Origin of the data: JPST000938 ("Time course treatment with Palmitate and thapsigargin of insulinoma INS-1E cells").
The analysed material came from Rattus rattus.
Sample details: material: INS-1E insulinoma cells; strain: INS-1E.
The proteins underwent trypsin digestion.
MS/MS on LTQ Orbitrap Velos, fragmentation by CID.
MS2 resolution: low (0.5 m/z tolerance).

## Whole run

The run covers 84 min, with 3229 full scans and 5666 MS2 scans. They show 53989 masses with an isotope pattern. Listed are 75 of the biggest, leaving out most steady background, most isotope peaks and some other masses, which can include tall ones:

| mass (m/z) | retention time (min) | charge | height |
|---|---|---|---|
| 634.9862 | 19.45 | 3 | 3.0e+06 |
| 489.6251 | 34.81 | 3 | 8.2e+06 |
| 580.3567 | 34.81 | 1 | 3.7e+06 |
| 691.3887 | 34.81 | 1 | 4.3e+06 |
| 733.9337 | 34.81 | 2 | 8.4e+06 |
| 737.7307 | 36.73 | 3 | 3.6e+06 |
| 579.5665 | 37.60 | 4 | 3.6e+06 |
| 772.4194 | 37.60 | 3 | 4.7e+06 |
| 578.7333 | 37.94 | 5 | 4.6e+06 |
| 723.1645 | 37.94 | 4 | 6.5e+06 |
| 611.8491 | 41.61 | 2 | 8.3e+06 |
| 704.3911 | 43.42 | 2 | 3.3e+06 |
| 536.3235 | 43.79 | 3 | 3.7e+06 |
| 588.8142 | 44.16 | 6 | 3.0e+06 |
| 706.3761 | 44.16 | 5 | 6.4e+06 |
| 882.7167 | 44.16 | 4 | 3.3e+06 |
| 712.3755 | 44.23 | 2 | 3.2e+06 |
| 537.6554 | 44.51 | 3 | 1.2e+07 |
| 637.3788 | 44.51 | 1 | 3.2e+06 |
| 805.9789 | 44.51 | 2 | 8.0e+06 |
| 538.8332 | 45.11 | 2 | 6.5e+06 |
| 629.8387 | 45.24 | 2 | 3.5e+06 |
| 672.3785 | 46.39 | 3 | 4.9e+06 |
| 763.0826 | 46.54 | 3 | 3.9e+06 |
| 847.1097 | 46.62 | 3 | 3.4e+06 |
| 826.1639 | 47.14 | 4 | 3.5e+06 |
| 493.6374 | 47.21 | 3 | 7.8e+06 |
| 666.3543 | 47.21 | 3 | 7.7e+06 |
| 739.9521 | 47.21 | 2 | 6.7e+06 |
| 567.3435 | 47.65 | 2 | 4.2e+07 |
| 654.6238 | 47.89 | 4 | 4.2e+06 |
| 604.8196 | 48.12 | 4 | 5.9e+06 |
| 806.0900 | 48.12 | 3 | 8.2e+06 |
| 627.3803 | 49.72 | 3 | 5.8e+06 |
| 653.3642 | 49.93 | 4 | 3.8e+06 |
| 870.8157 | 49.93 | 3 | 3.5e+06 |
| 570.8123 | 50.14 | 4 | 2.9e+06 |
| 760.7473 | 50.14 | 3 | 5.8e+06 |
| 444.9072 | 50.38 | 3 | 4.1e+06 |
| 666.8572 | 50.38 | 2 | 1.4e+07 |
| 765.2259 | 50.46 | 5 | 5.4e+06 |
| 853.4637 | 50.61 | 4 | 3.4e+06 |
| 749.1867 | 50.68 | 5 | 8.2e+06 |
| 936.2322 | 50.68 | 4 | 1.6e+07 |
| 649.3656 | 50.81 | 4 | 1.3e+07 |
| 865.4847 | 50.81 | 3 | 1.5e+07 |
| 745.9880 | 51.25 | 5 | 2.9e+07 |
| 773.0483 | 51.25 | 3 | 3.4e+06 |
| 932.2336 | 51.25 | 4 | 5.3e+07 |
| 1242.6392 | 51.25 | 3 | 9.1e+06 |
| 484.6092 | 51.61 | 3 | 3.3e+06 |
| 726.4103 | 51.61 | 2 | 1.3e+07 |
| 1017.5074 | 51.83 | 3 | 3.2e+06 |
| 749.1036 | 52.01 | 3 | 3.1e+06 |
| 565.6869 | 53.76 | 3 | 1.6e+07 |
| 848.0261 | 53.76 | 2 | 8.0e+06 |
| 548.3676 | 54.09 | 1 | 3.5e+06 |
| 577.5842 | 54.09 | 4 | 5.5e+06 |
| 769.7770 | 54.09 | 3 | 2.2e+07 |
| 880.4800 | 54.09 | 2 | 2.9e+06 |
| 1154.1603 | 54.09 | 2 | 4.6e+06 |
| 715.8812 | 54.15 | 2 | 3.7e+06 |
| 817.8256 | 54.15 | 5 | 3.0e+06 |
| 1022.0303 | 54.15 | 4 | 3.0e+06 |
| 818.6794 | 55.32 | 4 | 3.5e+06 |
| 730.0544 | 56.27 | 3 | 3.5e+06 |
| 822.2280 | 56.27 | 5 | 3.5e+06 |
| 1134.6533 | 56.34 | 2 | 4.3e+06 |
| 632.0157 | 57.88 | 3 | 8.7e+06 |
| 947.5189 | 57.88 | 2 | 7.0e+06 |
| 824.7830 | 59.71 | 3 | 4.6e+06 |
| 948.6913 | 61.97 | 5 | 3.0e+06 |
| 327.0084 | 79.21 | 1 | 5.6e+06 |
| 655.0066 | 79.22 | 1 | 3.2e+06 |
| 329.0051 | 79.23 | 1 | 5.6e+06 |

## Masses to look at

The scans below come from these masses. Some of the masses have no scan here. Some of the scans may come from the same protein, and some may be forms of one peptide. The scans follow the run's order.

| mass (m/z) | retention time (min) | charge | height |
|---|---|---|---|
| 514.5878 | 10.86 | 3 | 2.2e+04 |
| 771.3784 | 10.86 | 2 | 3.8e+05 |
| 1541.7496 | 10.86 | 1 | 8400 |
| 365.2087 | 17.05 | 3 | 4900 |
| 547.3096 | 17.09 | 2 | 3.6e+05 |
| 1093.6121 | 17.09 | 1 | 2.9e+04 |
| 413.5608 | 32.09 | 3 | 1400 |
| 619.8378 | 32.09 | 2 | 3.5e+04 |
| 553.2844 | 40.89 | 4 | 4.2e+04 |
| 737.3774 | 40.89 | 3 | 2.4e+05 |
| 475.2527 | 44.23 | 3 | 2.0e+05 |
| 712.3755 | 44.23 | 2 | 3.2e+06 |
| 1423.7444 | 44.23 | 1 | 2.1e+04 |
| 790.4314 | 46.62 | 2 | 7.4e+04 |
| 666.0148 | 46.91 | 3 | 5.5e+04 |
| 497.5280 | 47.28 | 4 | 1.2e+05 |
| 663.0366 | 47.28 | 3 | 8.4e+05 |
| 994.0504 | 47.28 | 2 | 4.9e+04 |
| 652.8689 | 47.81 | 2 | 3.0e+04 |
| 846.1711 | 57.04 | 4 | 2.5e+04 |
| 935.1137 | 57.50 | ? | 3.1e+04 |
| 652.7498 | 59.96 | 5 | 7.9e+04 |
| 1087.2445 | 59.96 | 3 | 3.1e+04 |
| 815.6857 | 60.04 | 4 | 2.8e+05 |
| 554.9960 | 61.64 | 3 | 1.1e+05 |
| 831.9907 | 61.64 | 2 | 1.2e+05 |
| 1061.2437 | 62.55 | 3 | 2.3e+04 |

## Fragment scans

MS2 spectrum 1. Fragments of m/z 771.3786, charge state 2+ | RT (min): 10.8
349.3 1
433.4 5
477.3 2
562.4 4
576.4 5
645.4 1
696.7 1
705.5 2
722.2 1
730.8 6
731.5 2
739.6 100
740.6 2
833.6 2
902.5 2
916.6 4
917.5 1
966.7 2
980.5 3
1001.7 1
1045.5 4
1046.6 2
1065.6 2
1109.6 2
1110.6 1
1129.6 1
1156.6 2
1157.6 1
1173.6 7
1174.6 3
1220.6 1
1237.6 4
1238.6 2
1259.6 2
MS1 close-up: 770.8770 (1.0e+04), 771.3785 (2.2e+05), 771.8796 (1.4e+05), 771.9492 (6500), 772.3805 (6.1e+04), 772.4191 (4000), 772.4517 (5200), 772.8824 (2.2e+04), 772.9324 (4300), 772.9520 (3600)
Peptide call: [iTRAQ8plex]-QEM[Oxidation]QEVQSSR (90%)
Ions assigned: 349.3 = y3 | 477.3 = y4 | 576.4 = y5 | 980.5 = y8 | 1109.6 = y9 | 433.4 = b1 | 562.4 = b2 | 966.7 = b5 | 1065.6 = b6 | 1110.6 = y9 isotope

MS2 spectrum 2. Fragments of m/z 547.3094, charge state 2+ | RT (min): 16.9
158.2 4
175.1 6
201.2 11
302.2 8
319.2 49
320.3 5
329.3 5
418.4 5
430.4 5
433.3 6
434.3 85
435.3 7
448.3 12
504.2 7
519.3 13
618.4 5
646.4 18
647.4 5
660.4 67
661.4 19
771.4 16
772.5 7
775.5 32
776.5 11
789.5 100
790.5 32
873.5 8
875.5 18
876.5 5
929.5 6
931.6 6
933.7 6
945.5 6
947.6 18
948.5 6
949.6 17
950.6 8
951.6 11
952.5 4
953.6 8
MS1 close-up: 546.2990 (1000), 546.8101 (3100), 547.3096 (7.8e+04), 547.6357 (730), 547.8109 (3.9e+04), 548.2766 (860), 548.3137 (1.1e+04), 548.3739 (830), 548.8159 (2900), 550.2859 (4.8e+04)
Peptide call: [iTRAQ8plex]-EIVESGR (90%)
Ions assigned: 175.1 = y1 | 319.2 = y3 | 448.3 = y4 | 660.4 = y6 | 434.3 = b1 | 646.4 = b3 | 775.5 = b4 | 158.2 = y1-NH3 | 302.2 = y3-NH3 | 430.4 = y4-H2O | 519.3 = a2 | 618.4 = a3 | 435.3 = b1 isotope | 647.4 = b3 isotope | 661.4 = y6 isotope | 776.5 = b4 isotope

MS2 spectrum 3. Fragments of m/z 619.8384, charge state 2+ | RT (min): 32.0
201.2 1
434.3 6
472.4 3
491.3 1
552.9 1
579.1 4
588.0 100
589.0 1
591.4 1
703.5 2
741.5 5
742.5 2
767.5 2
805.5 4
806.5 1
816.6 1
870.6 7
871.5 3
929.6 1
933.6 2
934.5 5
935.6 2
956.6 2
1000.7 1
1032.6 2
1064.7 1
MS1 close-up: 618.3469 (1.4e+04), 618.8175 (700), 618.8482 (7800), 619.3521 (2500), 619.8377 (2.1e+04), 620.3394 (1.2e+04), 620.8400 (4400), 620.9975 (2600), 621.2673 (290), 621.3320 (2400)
Peptide call: [iTRAQ8plex]-EGM[Oxidation]ELLAR (85%); alternatively [iTRAQ8plex]-EGRTRC[Carbamidomethyl]R (5%)
Ions assigned (top candidate): 472.4 = y4 | 805.5 = y7 | 434.3 = b1 | 491.3 = b2 | 806.5 = y7 isotope

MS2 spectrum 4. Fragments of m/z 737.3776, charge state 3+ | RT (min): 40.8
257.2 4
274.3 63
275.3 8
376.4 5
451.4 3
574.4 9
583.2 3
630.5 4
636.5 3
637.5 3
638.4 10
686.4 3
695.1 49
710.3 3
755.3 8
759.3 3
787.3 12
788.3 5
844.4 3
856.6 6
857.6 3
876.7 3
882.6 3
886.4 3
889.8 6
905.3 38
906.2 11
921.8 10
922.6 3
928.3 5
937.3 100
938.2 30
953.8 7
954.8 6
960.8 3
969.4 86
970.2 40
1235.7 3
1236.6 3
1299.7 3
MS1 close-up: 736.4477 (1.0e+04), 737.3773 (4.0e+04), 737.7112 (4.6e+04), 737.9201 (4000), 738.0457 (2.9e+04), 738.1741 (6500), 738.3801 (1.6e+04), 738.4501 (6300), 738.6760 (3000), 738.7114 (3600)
Peptide call: [iTRAQ8plex]-AM[Oxidation]DNM[Oxidation]TVRVPEAVADVR (90%)
Ions assigned: 274.3 = y2 | 630.5 = y6 | 856.6 = y8 | 787.3 = y14++ | 844.4 = y15++ | 376.4 = b1 | 638.4 = b3 | 969.4 = b15++ | 257.2 = y2-NH3 | 857.6 = y8 isotope

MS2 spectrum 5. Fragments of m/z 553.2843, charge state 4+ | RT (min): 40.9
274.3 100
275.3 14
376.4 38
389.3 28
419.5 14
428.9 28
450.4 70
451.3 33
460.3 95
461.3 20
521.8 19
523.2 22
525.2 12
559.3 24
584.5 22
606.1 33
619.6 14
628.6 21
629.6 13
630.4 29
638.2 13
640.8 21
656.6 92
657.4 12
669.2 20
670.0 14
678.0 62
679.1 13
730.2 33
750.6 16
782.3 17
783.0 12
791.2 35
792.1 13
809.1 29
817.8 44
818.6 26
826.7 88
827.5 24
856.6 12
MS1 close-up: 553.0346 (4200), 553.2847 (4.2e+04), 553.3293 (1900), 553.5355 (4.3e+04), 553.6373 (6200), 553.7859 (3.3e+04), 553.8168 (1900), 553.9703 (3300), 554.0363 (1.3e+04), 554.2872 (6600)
The same neutral mass as scan 4, in a different charge state and at about the same time. The peaks in common include that scan's b1, y2, y6 and y8.
Peptide call: [iTRAQ8plex]-AM[Oxidation]DNM[Oxidation]TVRVPEAVADVR (99%)
Ions assigned: 274.3 = y2 | 389.3 = y3 | 460.3 = y4 | 559.3 = y5 | 630.4 = y6 | 856.6 = y8 | 428.9 = y8++ | 606.1 = y11++ | 656.6 = y12++ | 730.2 = y13++ | 525.2 = y14+++ | 376.4 = b1 | 523.2 = b2 | 628.6 = b8++ | 678.0 = b9++ | 791.2 = b11++ | 826.7 = b12++ | 619.6 = b8-H2O++ | 461.3 = y4 isotope

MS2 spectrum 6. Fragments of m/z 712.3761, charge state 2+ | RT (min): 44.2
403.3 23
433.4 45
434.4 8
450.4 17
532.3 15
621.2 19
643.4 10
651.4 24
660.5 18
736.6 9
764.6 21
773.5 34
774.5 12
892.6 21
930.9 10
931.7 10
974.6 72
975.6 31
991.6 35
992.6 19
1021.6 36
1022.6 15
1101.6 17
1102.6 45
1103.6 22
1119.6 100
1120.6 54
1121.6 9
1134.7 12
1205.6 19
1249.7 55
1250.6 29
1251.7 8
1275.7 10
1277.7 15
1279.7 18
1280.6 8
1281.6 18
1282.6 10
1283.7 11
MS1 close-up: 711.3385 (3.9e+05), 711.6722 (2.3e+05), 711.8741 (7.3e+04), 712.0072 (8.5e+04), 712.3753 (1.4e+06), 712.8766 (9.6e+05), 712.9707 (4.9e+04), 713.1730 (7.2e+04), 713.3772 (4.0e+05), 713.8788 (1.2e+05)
Peptide call: [iTRAQ8plex]-QW[Dioxidation]LQEIDR (90%)
Ions assigned: 403.3 = y3 | 532.3 = y4 | 660.5 = y5 | 773.5 = y6 | 991.6 = y7 | 433.4 = b1 | 651.4 = b2 | 764.6 = b3 | 892.6 = b4 | 1021.6 = b5 | 1134.7 = b6 | 1249.7 = b7 | 643.4 = y5-NH3 | 974.6 = y7-NH3 | 736.6 = a3 | 434.4 = b1 isotope | 774.5 = y6 isotope | 975.6 = y7-NH3 isotope | 992.6 = y7 isotope | 1022.6 = b5 isotope | 1250.6 = b7 isotope

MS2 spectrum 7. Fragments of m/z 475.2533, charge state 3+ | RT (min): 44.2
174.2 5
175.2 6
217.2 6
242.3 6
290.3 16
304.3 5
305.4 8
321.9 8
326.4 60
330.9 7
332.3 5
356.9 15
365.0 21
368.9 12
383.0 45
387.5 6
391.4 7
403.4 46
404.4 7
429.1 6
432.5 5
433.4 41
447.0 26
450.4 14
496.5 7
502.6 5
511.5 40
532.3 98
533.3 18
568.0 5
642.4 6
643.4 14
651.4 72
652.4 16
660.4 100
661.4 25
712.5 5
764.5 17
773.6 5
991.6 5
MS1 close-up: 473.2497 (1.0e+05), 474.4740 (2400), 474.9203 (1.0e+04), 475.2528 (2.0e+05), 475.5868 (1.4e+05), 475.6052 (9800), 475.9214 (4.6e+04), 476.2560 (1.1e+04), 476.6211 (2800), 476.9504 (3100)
Same neutral mass as scan 6, in a different charge state and at about the same time. The peaks in common include scan 6's b1, b2, b3, y3, y4, y5, y6 and y7.
Peptide call: [iTRAQ8plex]-QW[Dioxidation]LQEIDR (90%)
Ions assigned: 175.2 = y1 | 290.3 = y2 | 403.4 = y3 | 532.3 = y4 | 660.4 = y5 | 330.9 = y5++ | 773.6 = y6 | 387.5 = y6++ | 991.6 = y7 | 496.5 = y7++ | 433.4 = b1 | 651.4 = b2 | 326.4 = b2++ | 764.5 = b3 | 383.0 = b3++ | 447.0 = b4++ | 511.5 = b5++ | 568.0 = b6++ | 642.4 = y5-H2O | 643.4 = y5-NH3 | 321.9 = y5-H2O++ | 502.6 = b5-H2O++ | 404.4 = y3 isotope | 533.3 = y4 isotope | 652.4 = b2 isotope | 661.4 = y5 isotope

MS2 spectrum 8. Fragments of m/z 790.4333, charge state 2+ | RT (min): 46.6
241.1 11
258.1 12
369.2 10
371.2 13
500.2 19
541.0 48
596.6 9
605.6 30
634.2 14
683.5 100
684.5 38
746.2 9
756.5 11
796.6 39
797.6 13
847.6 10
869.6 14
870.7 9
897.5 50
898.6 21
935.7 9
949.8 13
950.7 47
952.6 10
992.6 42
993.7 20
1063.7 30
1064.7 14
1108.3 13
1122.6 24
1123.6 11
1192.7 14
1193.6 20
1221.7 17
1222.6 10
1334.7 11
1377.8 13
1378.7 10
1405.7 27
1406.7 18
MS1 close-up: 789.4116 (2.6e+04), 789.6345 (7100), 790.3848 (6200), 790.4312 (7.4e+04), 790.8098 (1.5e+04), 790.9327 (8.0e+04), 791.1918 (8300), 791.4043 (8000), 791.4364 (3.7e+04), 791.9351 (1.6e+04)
Peptide call: [Acetyl]-AQEEAGRLPQVLAR (99%)
Ions assigned: 683.5 = y6 | 796.6 = y7 | 952.6 = y8 | 541.0 = y10++ | 605.6 = y11++ | 371.2 = b3 | 500.2 = b4 | 897.5 = b8 | 1122.6 = b10 | 1221.7 = b11 | 1334.7 = b12 | 1405.7 = b13 | 935.7 = y8-NH3 | 992.6 = y9-NH3 | 1063.7 = y10-NH3 | 1192.7 = y11-NH3 | 596.6 = y11-H2O++ | 1193.6 = a11 | 1377.8 = a13 | 684.5 = y6 isotope | 797.6 = y7 isotope | 898.6 = b8 isotope | 993.7 = y9-NH3 isotope | 1064.7 = y10-NH3 isotope | 1123.6 = b10 isotope | 1222.6 = b11 isotope | 1406.7 = b13 isotope

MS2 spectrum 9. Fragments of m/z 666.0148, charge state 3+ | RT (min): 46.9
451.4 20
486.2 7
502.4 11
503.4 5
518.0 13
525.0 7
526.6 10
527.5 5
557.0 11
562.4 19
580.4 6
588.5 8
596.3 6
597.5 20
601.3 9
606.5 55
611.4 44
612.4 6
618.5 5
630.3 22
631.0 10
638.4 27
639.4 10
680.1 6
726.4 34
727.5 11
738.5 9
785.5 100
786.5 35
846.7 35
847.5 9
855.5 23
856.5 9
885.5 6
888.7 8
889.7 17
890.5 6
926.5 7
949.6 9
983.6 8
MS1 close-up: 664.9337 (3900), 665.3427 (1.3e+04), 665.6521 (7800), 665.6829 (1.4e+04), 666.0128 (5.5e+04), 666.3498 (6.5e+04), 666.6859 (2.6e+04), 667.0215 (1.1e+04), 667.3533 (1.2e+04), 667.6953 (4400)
Peptide call: [iTRAQ8plex]-GYLFPTSAEDC[Carbamidomethyl]K[iTRAQ8plex] (99%)
Ions assigned: 451.4 = y1 | 611.4 = y2 | 726.4 = y3 | 855.5 = y4 | 926.5 = y5 | 606.5 = y8++ | 680.1 = y9++ | 638.4 = b3 | 785.5 = b4 | 983.6 = b6 | 597.5 = y8-H2O++ | 562.4 = b8-H2O++ | 612.4 = y2 isotope | 639.4 = b3 isotope | 727.5 = y3 isotope | 786.5 = b4 isotope | 856.5 = y4 isotope

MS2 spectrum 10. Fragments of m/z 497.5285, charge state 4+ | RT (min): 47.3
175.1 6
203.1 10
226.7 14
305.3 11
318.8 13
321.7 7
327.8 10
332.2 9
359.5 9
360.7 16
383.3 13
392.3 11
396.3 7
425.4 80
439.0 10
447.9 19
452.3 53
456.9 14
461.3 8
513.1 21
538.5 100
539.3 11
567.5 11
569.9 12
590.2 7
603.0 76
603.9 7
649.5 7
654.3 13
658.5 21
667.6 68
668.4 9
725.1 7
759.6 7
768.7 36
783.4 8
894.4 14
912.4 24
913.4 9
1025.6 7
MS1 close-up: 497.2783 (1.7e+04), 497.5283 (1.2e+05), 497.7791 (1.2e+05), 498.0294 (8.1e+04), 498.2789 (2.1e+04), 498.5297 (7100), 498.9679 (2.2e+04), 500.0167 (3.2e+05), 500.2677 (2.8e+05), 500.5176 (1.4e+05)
Peptide call: [iTRAQ8plex]-M[Oxidation]SDEEILEK[iTRAQ8plex]LR (99%)
Ions assigned: 175.1 = y1 | 360.7 = y3++ | 425.4 = y4++ | 321.7 = y5+++ | 538.5 = y6++ | 359.5 = y6+++ | 603.0 = y7++ | 667.6 = y8++ | 725.1 = y9++ | 768.7 = y10++ | 452.3 = b1 | 226.7 = b1++ | 654.3 = b3 | 327.8 = b3++ | 783.4 = b4 | 392.3 = b4++ | 912.4 = b5 | 456.9 = b5++ | 1025.6 = b6 | 569.9 = b7++ | 658.5 = y8-H2O++ | 759.6 = y10-H2O++ | 894.4 = b5-H2O | 447.9 = b5-H2O++ | 513.1 = b6++ or y10+++ | 913.4 = b5 isotope

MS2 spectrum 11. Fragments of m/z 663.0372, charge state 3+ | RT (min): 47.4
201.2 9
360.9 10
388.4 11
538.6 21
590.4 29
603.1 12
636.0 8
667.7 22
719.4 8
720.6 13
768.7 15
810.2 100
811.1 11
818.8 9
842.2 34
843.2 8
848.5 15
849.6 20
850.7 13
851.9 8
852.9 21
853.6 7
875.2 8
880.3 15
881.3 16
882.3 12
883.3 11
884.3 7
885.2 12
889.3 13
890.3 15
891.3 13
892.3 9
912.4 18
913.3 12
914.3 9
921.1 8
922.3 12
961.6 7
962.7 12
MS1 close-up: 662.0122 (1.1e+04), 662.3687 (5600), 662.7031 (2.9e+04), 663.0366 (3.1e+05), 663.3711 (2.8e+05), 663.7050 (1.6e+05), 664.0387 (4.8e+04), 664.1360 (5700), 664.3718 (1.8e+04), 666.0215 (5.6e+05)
Same neutral mass as scan 10, in a different charge state and at about the same time. Recurring here: that scan's b5, y3++, y6++, y7++, y8++ and y10++.
Peptide call: [iTRAQ8plex]-M[Oxidation]SDEEILEK[iTRAQ8plex]LR (99%)
Ions assigned: 720.6 = y3 | 360.9 = y3++ | 849.6 = y4 | 962.7 = y5 | 538.6 = y6++ | 603.1 = y7++ | 667.7 = y8++ | 768.7 = y10++ | 912.4 = b5 | 913.3 = b5 isotope

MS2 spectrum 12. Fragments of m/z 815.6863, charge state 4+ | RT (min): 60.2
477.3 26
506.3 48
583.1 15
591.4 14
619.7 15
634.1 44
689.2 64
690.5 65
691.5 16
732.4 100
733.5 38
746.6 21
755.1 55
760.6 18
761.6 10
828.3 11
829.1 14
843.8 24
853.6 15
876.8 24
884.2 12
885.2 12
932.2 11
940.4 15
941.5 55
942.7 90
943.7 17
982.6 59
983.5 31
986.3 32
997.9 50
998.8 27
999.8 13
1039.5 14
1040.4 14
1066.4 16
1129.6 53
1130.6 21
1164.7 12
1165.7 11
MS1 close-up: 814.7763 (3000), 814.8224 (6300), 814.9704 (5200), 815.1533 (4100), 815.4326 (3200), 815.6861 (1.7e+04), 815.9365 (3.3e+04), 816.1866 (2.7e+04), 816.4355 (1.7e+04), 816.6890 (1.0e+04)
Peptide call: [iTRAQ8plex]-GDNVYEFHLEFLDLVK[iTRAQ8plex]PEPAYR (99%)
Ions assigned: 506.3 = y4 | 732.4 = y6 | 1164.7 = y7 | 583.1 = y7++ | 689.2 = y9++ | 746.6 = y10++ | 876.8 = y12++ | 941.5 = y13++ | 997.9 = y14++ | 1066.4 = y15++ | 477.3 = b2 | 591.4 = b3 | 690.5 = b4 | 853.6 = b5 | 982.6 = b6 | 1129.6 = b7 | 634.1 = b8++ | 755.1 = b10++ | 828.3 = b11++ | 942.7 = b13++ | 843.8 = b16+++ | 932.2 = y13-H2O++ | 1039.5 = b15-H2O++ | 691.5 = b4 isotope | 733.5 = y6 isotope | 983.5 = b6 isotope | 1130.6 = b7 isotope | 1165.7 = y7 isotope

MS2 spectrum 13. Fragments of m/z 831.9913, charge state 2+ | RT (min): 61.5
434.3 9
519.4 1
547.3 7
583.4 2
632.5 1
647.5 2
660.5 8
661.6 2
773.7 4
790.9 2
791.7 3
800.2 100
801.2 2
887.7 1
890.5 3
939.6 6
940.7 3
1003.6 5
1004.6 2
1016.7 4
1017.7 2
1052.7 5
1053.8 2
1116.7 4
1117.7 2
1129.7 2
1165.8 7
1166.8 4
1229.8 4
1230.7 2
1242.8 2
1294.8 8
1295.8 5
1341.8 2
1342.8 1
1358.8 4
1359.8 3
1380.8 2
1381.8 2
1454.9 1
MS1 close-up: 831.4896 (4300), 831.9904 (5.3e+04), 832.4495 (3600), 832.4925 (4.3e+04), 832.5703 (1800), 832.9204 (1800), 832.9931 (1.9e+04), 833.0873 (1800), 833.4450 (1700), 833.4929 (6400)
Peptide call: [iTRAQ8plex]-ELIINEILVM[Oxidation]R (99%)
Ions assigned: 890.5 = y7 | 1003.6 = y8 | 1116.7 = y9 | 1229.8 = y10 | 434.3 = b1 | 547.3 = b2 | 660.5 = b3 | 773.7 = b4 | 887.7 = b5 | 1016.7 = b6 | 1129.7 = b7 | 1242.8 = b8 | 519.4 = a2 | 632.5 = a3 | 661.6 = b3 isotope | 1004.6 = y8 isotope | 1017.7 = b6 isotope | 1117.7 = y9 isotope | 1230.7 = y10 isotope

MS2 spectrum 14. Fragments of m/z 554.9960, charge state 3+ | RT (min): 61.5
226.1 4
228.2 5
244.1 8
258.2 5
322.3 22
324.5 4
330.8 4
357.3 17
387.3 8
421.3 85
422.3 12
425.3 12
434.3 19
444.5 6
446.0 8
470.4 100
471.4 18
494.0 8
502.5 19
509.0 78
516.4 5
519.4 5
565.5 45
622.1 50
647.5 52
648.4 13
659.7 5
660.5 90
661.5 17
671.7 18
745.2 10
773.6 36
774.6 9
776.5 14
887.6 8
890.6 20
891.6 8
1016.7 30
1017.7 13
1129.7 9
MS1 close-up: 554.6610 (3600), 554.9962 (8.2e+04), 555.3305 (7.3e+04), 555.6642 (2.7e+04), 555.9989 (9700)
Same neutral mass as scan 13, in a different charge state and at about the same time. The peaks in common include scan 13's b1, b3, b4, b5, b6, b7 and y7.
Peptide call: [iTRAQ8plex]-ELIINEILVM[Oxidation]R (99%)
Ions assigned: 322.3 = y2 | 421.3 = y3 | 647.5 = y5 | 324.5 = y5++ | 776.5 = y6 | 890.6 = y7 | 446.0 = y7++ | 502.5 = y8++ | 434.3 = b1 | 660.5 = b3 | 330.8 = b3++ | 773.6 = b4 | 387.3 = b4++ | 887.6 = b5 | 444.5 = b5++ | 1016.7 = b6 | 509.0 = b6++ | 1129.7 = b7 | 565.5 = b7++ | 622.1 = b8++ | 671.7 = b9++ | 745.2 = b10++ | 516.4 = y4-H2O | 519.4 = a2 | 422.3 = y3 isotope | 648.4 = y5 isotope | 661.5 = b3 isotope | 774.6 = b4 isotope | 891.6 = y7 isotope | 1017.7 = b6 isotope

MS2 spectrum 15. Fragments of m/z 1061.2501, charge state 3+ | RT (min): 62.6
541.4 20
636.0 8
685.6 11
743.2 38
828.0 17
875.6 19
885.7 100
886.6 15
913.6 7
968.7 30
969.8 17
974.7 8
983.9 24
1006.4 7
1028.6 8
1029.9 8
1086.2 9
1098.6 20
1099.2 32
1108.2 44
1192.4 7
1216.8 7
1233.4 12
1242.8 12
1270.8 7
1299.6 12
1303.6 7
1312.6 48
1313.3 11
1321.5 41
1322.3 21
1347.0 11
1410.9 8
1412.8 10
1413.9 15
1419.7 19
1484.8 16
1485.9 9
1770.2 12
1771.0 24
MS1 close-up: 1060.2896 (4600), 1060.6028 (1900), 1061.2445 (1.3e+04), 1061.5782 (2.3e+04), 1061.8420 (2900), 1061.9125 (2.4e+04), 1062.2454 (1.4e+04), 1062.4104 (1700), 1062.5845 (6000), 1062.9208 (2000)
Peptide call: [iTRAQ8plex]-RPIHLSFDVDGLDPVFTPATGTPVVGGL (90%)
Ions assigned: 541.4 = y6 | 968.7 = y11 | 1216.8 = y13 | 1412.8 = y15 | 636.0 = b8++ | 685.6 = b9++ | 1484.8 = b10 | 743.2 = b10++ | 828.0 = b12++ | 1770.2 = b13 | 885.7 = b13++ | 983.9 = b15++ | 1321.5 = b22++ | 913.6 = b23+++ | 1419.7 = b24++ | 1303.6 = y26-H2O++ | 974.7 = b15-H2O++ | 1098.6 = b17-H2O++ | 1233.4 = b20-H2O++ | 1312.6 = y26++ or b22-H2O++ | 969.8 = y11 isotope | 1485.9 = b10 isotope

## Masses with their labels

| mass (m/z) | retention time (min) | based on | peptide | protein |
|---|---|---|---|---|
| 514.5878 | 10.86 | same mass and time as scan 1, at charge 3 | [iTRAQ8plex]-QEM[Oxidation]QEVQSSR | Hnrnpa2b1 |
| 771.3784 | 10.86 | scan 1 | [iTRAQ8plex]-QEM[Oxidation]QEVQSSR | Hnrnpa2b1 |
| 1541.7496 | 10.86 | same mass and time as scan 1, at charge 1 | [iTRAQ8plex]-QEM[Oxidation]QEVQSSR | Hnrnpa2b1 |
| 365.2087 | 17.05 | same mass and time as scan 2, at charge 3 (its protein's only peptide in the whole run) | [iTRAQ8plex]-EIVESGR | Hip1r (rests on one peptide) |
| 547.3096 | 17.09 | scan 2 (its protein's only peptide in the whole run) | [iTRAQ8plex]-EIVESGR | Hip1r (rests on one peptide) |
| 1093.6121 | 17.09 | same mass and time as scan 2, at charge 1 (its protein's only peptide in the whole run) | [iTRAQ8plex]-EIVESGR | Hip1r (rests on one peptide) |
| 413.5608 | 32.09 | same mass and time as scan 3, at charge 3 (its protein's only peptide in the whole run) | [iTRAQ8plex]-EGM[Oxidation]ELLAR | Rab3gap2 (rests on one peptide) |
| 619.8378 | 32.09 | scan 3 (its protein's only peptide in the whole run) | [iTRAQ8plex]-EGM[Oxidation]ELLAR | Rab3gap2 (rests on one peptide) |
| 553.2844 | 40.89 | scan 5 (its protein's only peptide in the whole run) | [iTRAQ8plex]-AM[Oxidation]DNM[Oxidation]TVRVPEAVADVR | Fdx1 (rests on one peptide) |
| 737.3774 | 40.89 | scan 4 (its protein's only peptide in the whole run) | [iTRAQ8plex]-AM[Oxidation]DNM[Oxidation]TVRVPEAVADVR | Fdx1 (rests on one peptide) |
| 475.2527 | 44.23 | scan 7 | [iTRAQ8plex]-QW[Dioxidation]LQEIDR | Rab1A (or a close relative) |
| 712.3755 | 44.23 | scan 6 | [iTRAQ8plex]-QW[Dioxidation]LQEIDR | Rab1A (or a close relative) |
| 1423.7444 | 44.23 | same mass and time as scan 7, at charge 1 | [iTRAQ8plex]-QW[Dioxidation]LQEIDR | Rab1A (or a close relative) |
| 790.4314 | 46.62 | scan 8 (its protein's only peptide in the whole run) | [Acetyl]-AQEEAGRLPQVLAR | Mettl27 (rests on one peptide) |
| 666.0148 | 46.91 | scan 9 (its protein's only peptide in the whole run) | [iTRAQ8plex]-GYLFPTSAEDC[Carbamidomethyl]K[iTRAQ8plex] | Dhcr7 (rests on one peptide) |
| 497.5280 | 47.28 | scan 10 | [iTRAQ8plex]-M[Oxidation]SDEEILEK[iTRAQ8plex]LR | Pak1 |
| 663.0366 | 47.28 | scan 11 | [iTRAQ8plex]-M[Oxidation]SDEEILEK[iTRAQ8plex]LR | Pak1 |
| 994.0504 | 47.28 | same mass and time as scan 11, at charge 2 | [iTRAQ8plex]-M[Oxidation]SDEEILEK[iTRAQ8plex]LR | Pak1 |
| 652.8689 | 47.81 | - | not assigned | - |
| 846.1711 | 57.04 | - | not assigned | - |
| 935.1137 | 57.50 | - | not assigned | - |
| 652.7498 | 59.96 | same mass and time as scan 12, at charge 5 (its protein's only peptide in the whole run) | [iTRAQ8plex]-GDNVYEFHLEFLDLVK[iTRAQ8plex]PEPAYR | Hacd3 (rests on one peptide) |
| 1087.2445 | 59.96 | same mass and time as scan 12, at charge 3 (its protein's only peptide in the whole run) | [iTRAQ8plex]-GDNVYEFHLEFLDLVK[iTRAQ8plex]PEPAYR | Hacd3 (rests on one peptide) |
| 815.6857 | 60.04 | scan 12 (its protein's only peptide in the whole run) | [iTRAQ8plex]-GDNVYEFHLEFLDLVK[iTRAQ8plex]PEPAYR | Hacd3 (rests on one peptide) |
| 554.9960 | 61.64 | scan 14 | [iTRAQ8plex]-ELIINEILVM[Oxidation]R | Pak1 (or a close relative) |
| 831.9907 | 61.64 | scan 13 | [iTRAQ8plex]-ELIINEILVM[Oxidation]R | Pak1 (or a close relative) |
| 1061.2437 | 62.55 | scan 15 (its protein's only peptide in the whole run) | [iTRAQ8plex]-RPIHLSFDVDGLDPVFTPATGTPVVGGL | Arg1 (rests on one peptide) |

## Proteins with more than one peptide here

- Scans 10, 11, 13 and 14: 2 peptides of Serine/threonine-protein kinase PAK 1 (Pak1, P35465, Rattus norvegicus). These scans cover residues 247-257 and 309-319 of its 544 residues. 1 of the peptides could also come from a close relative.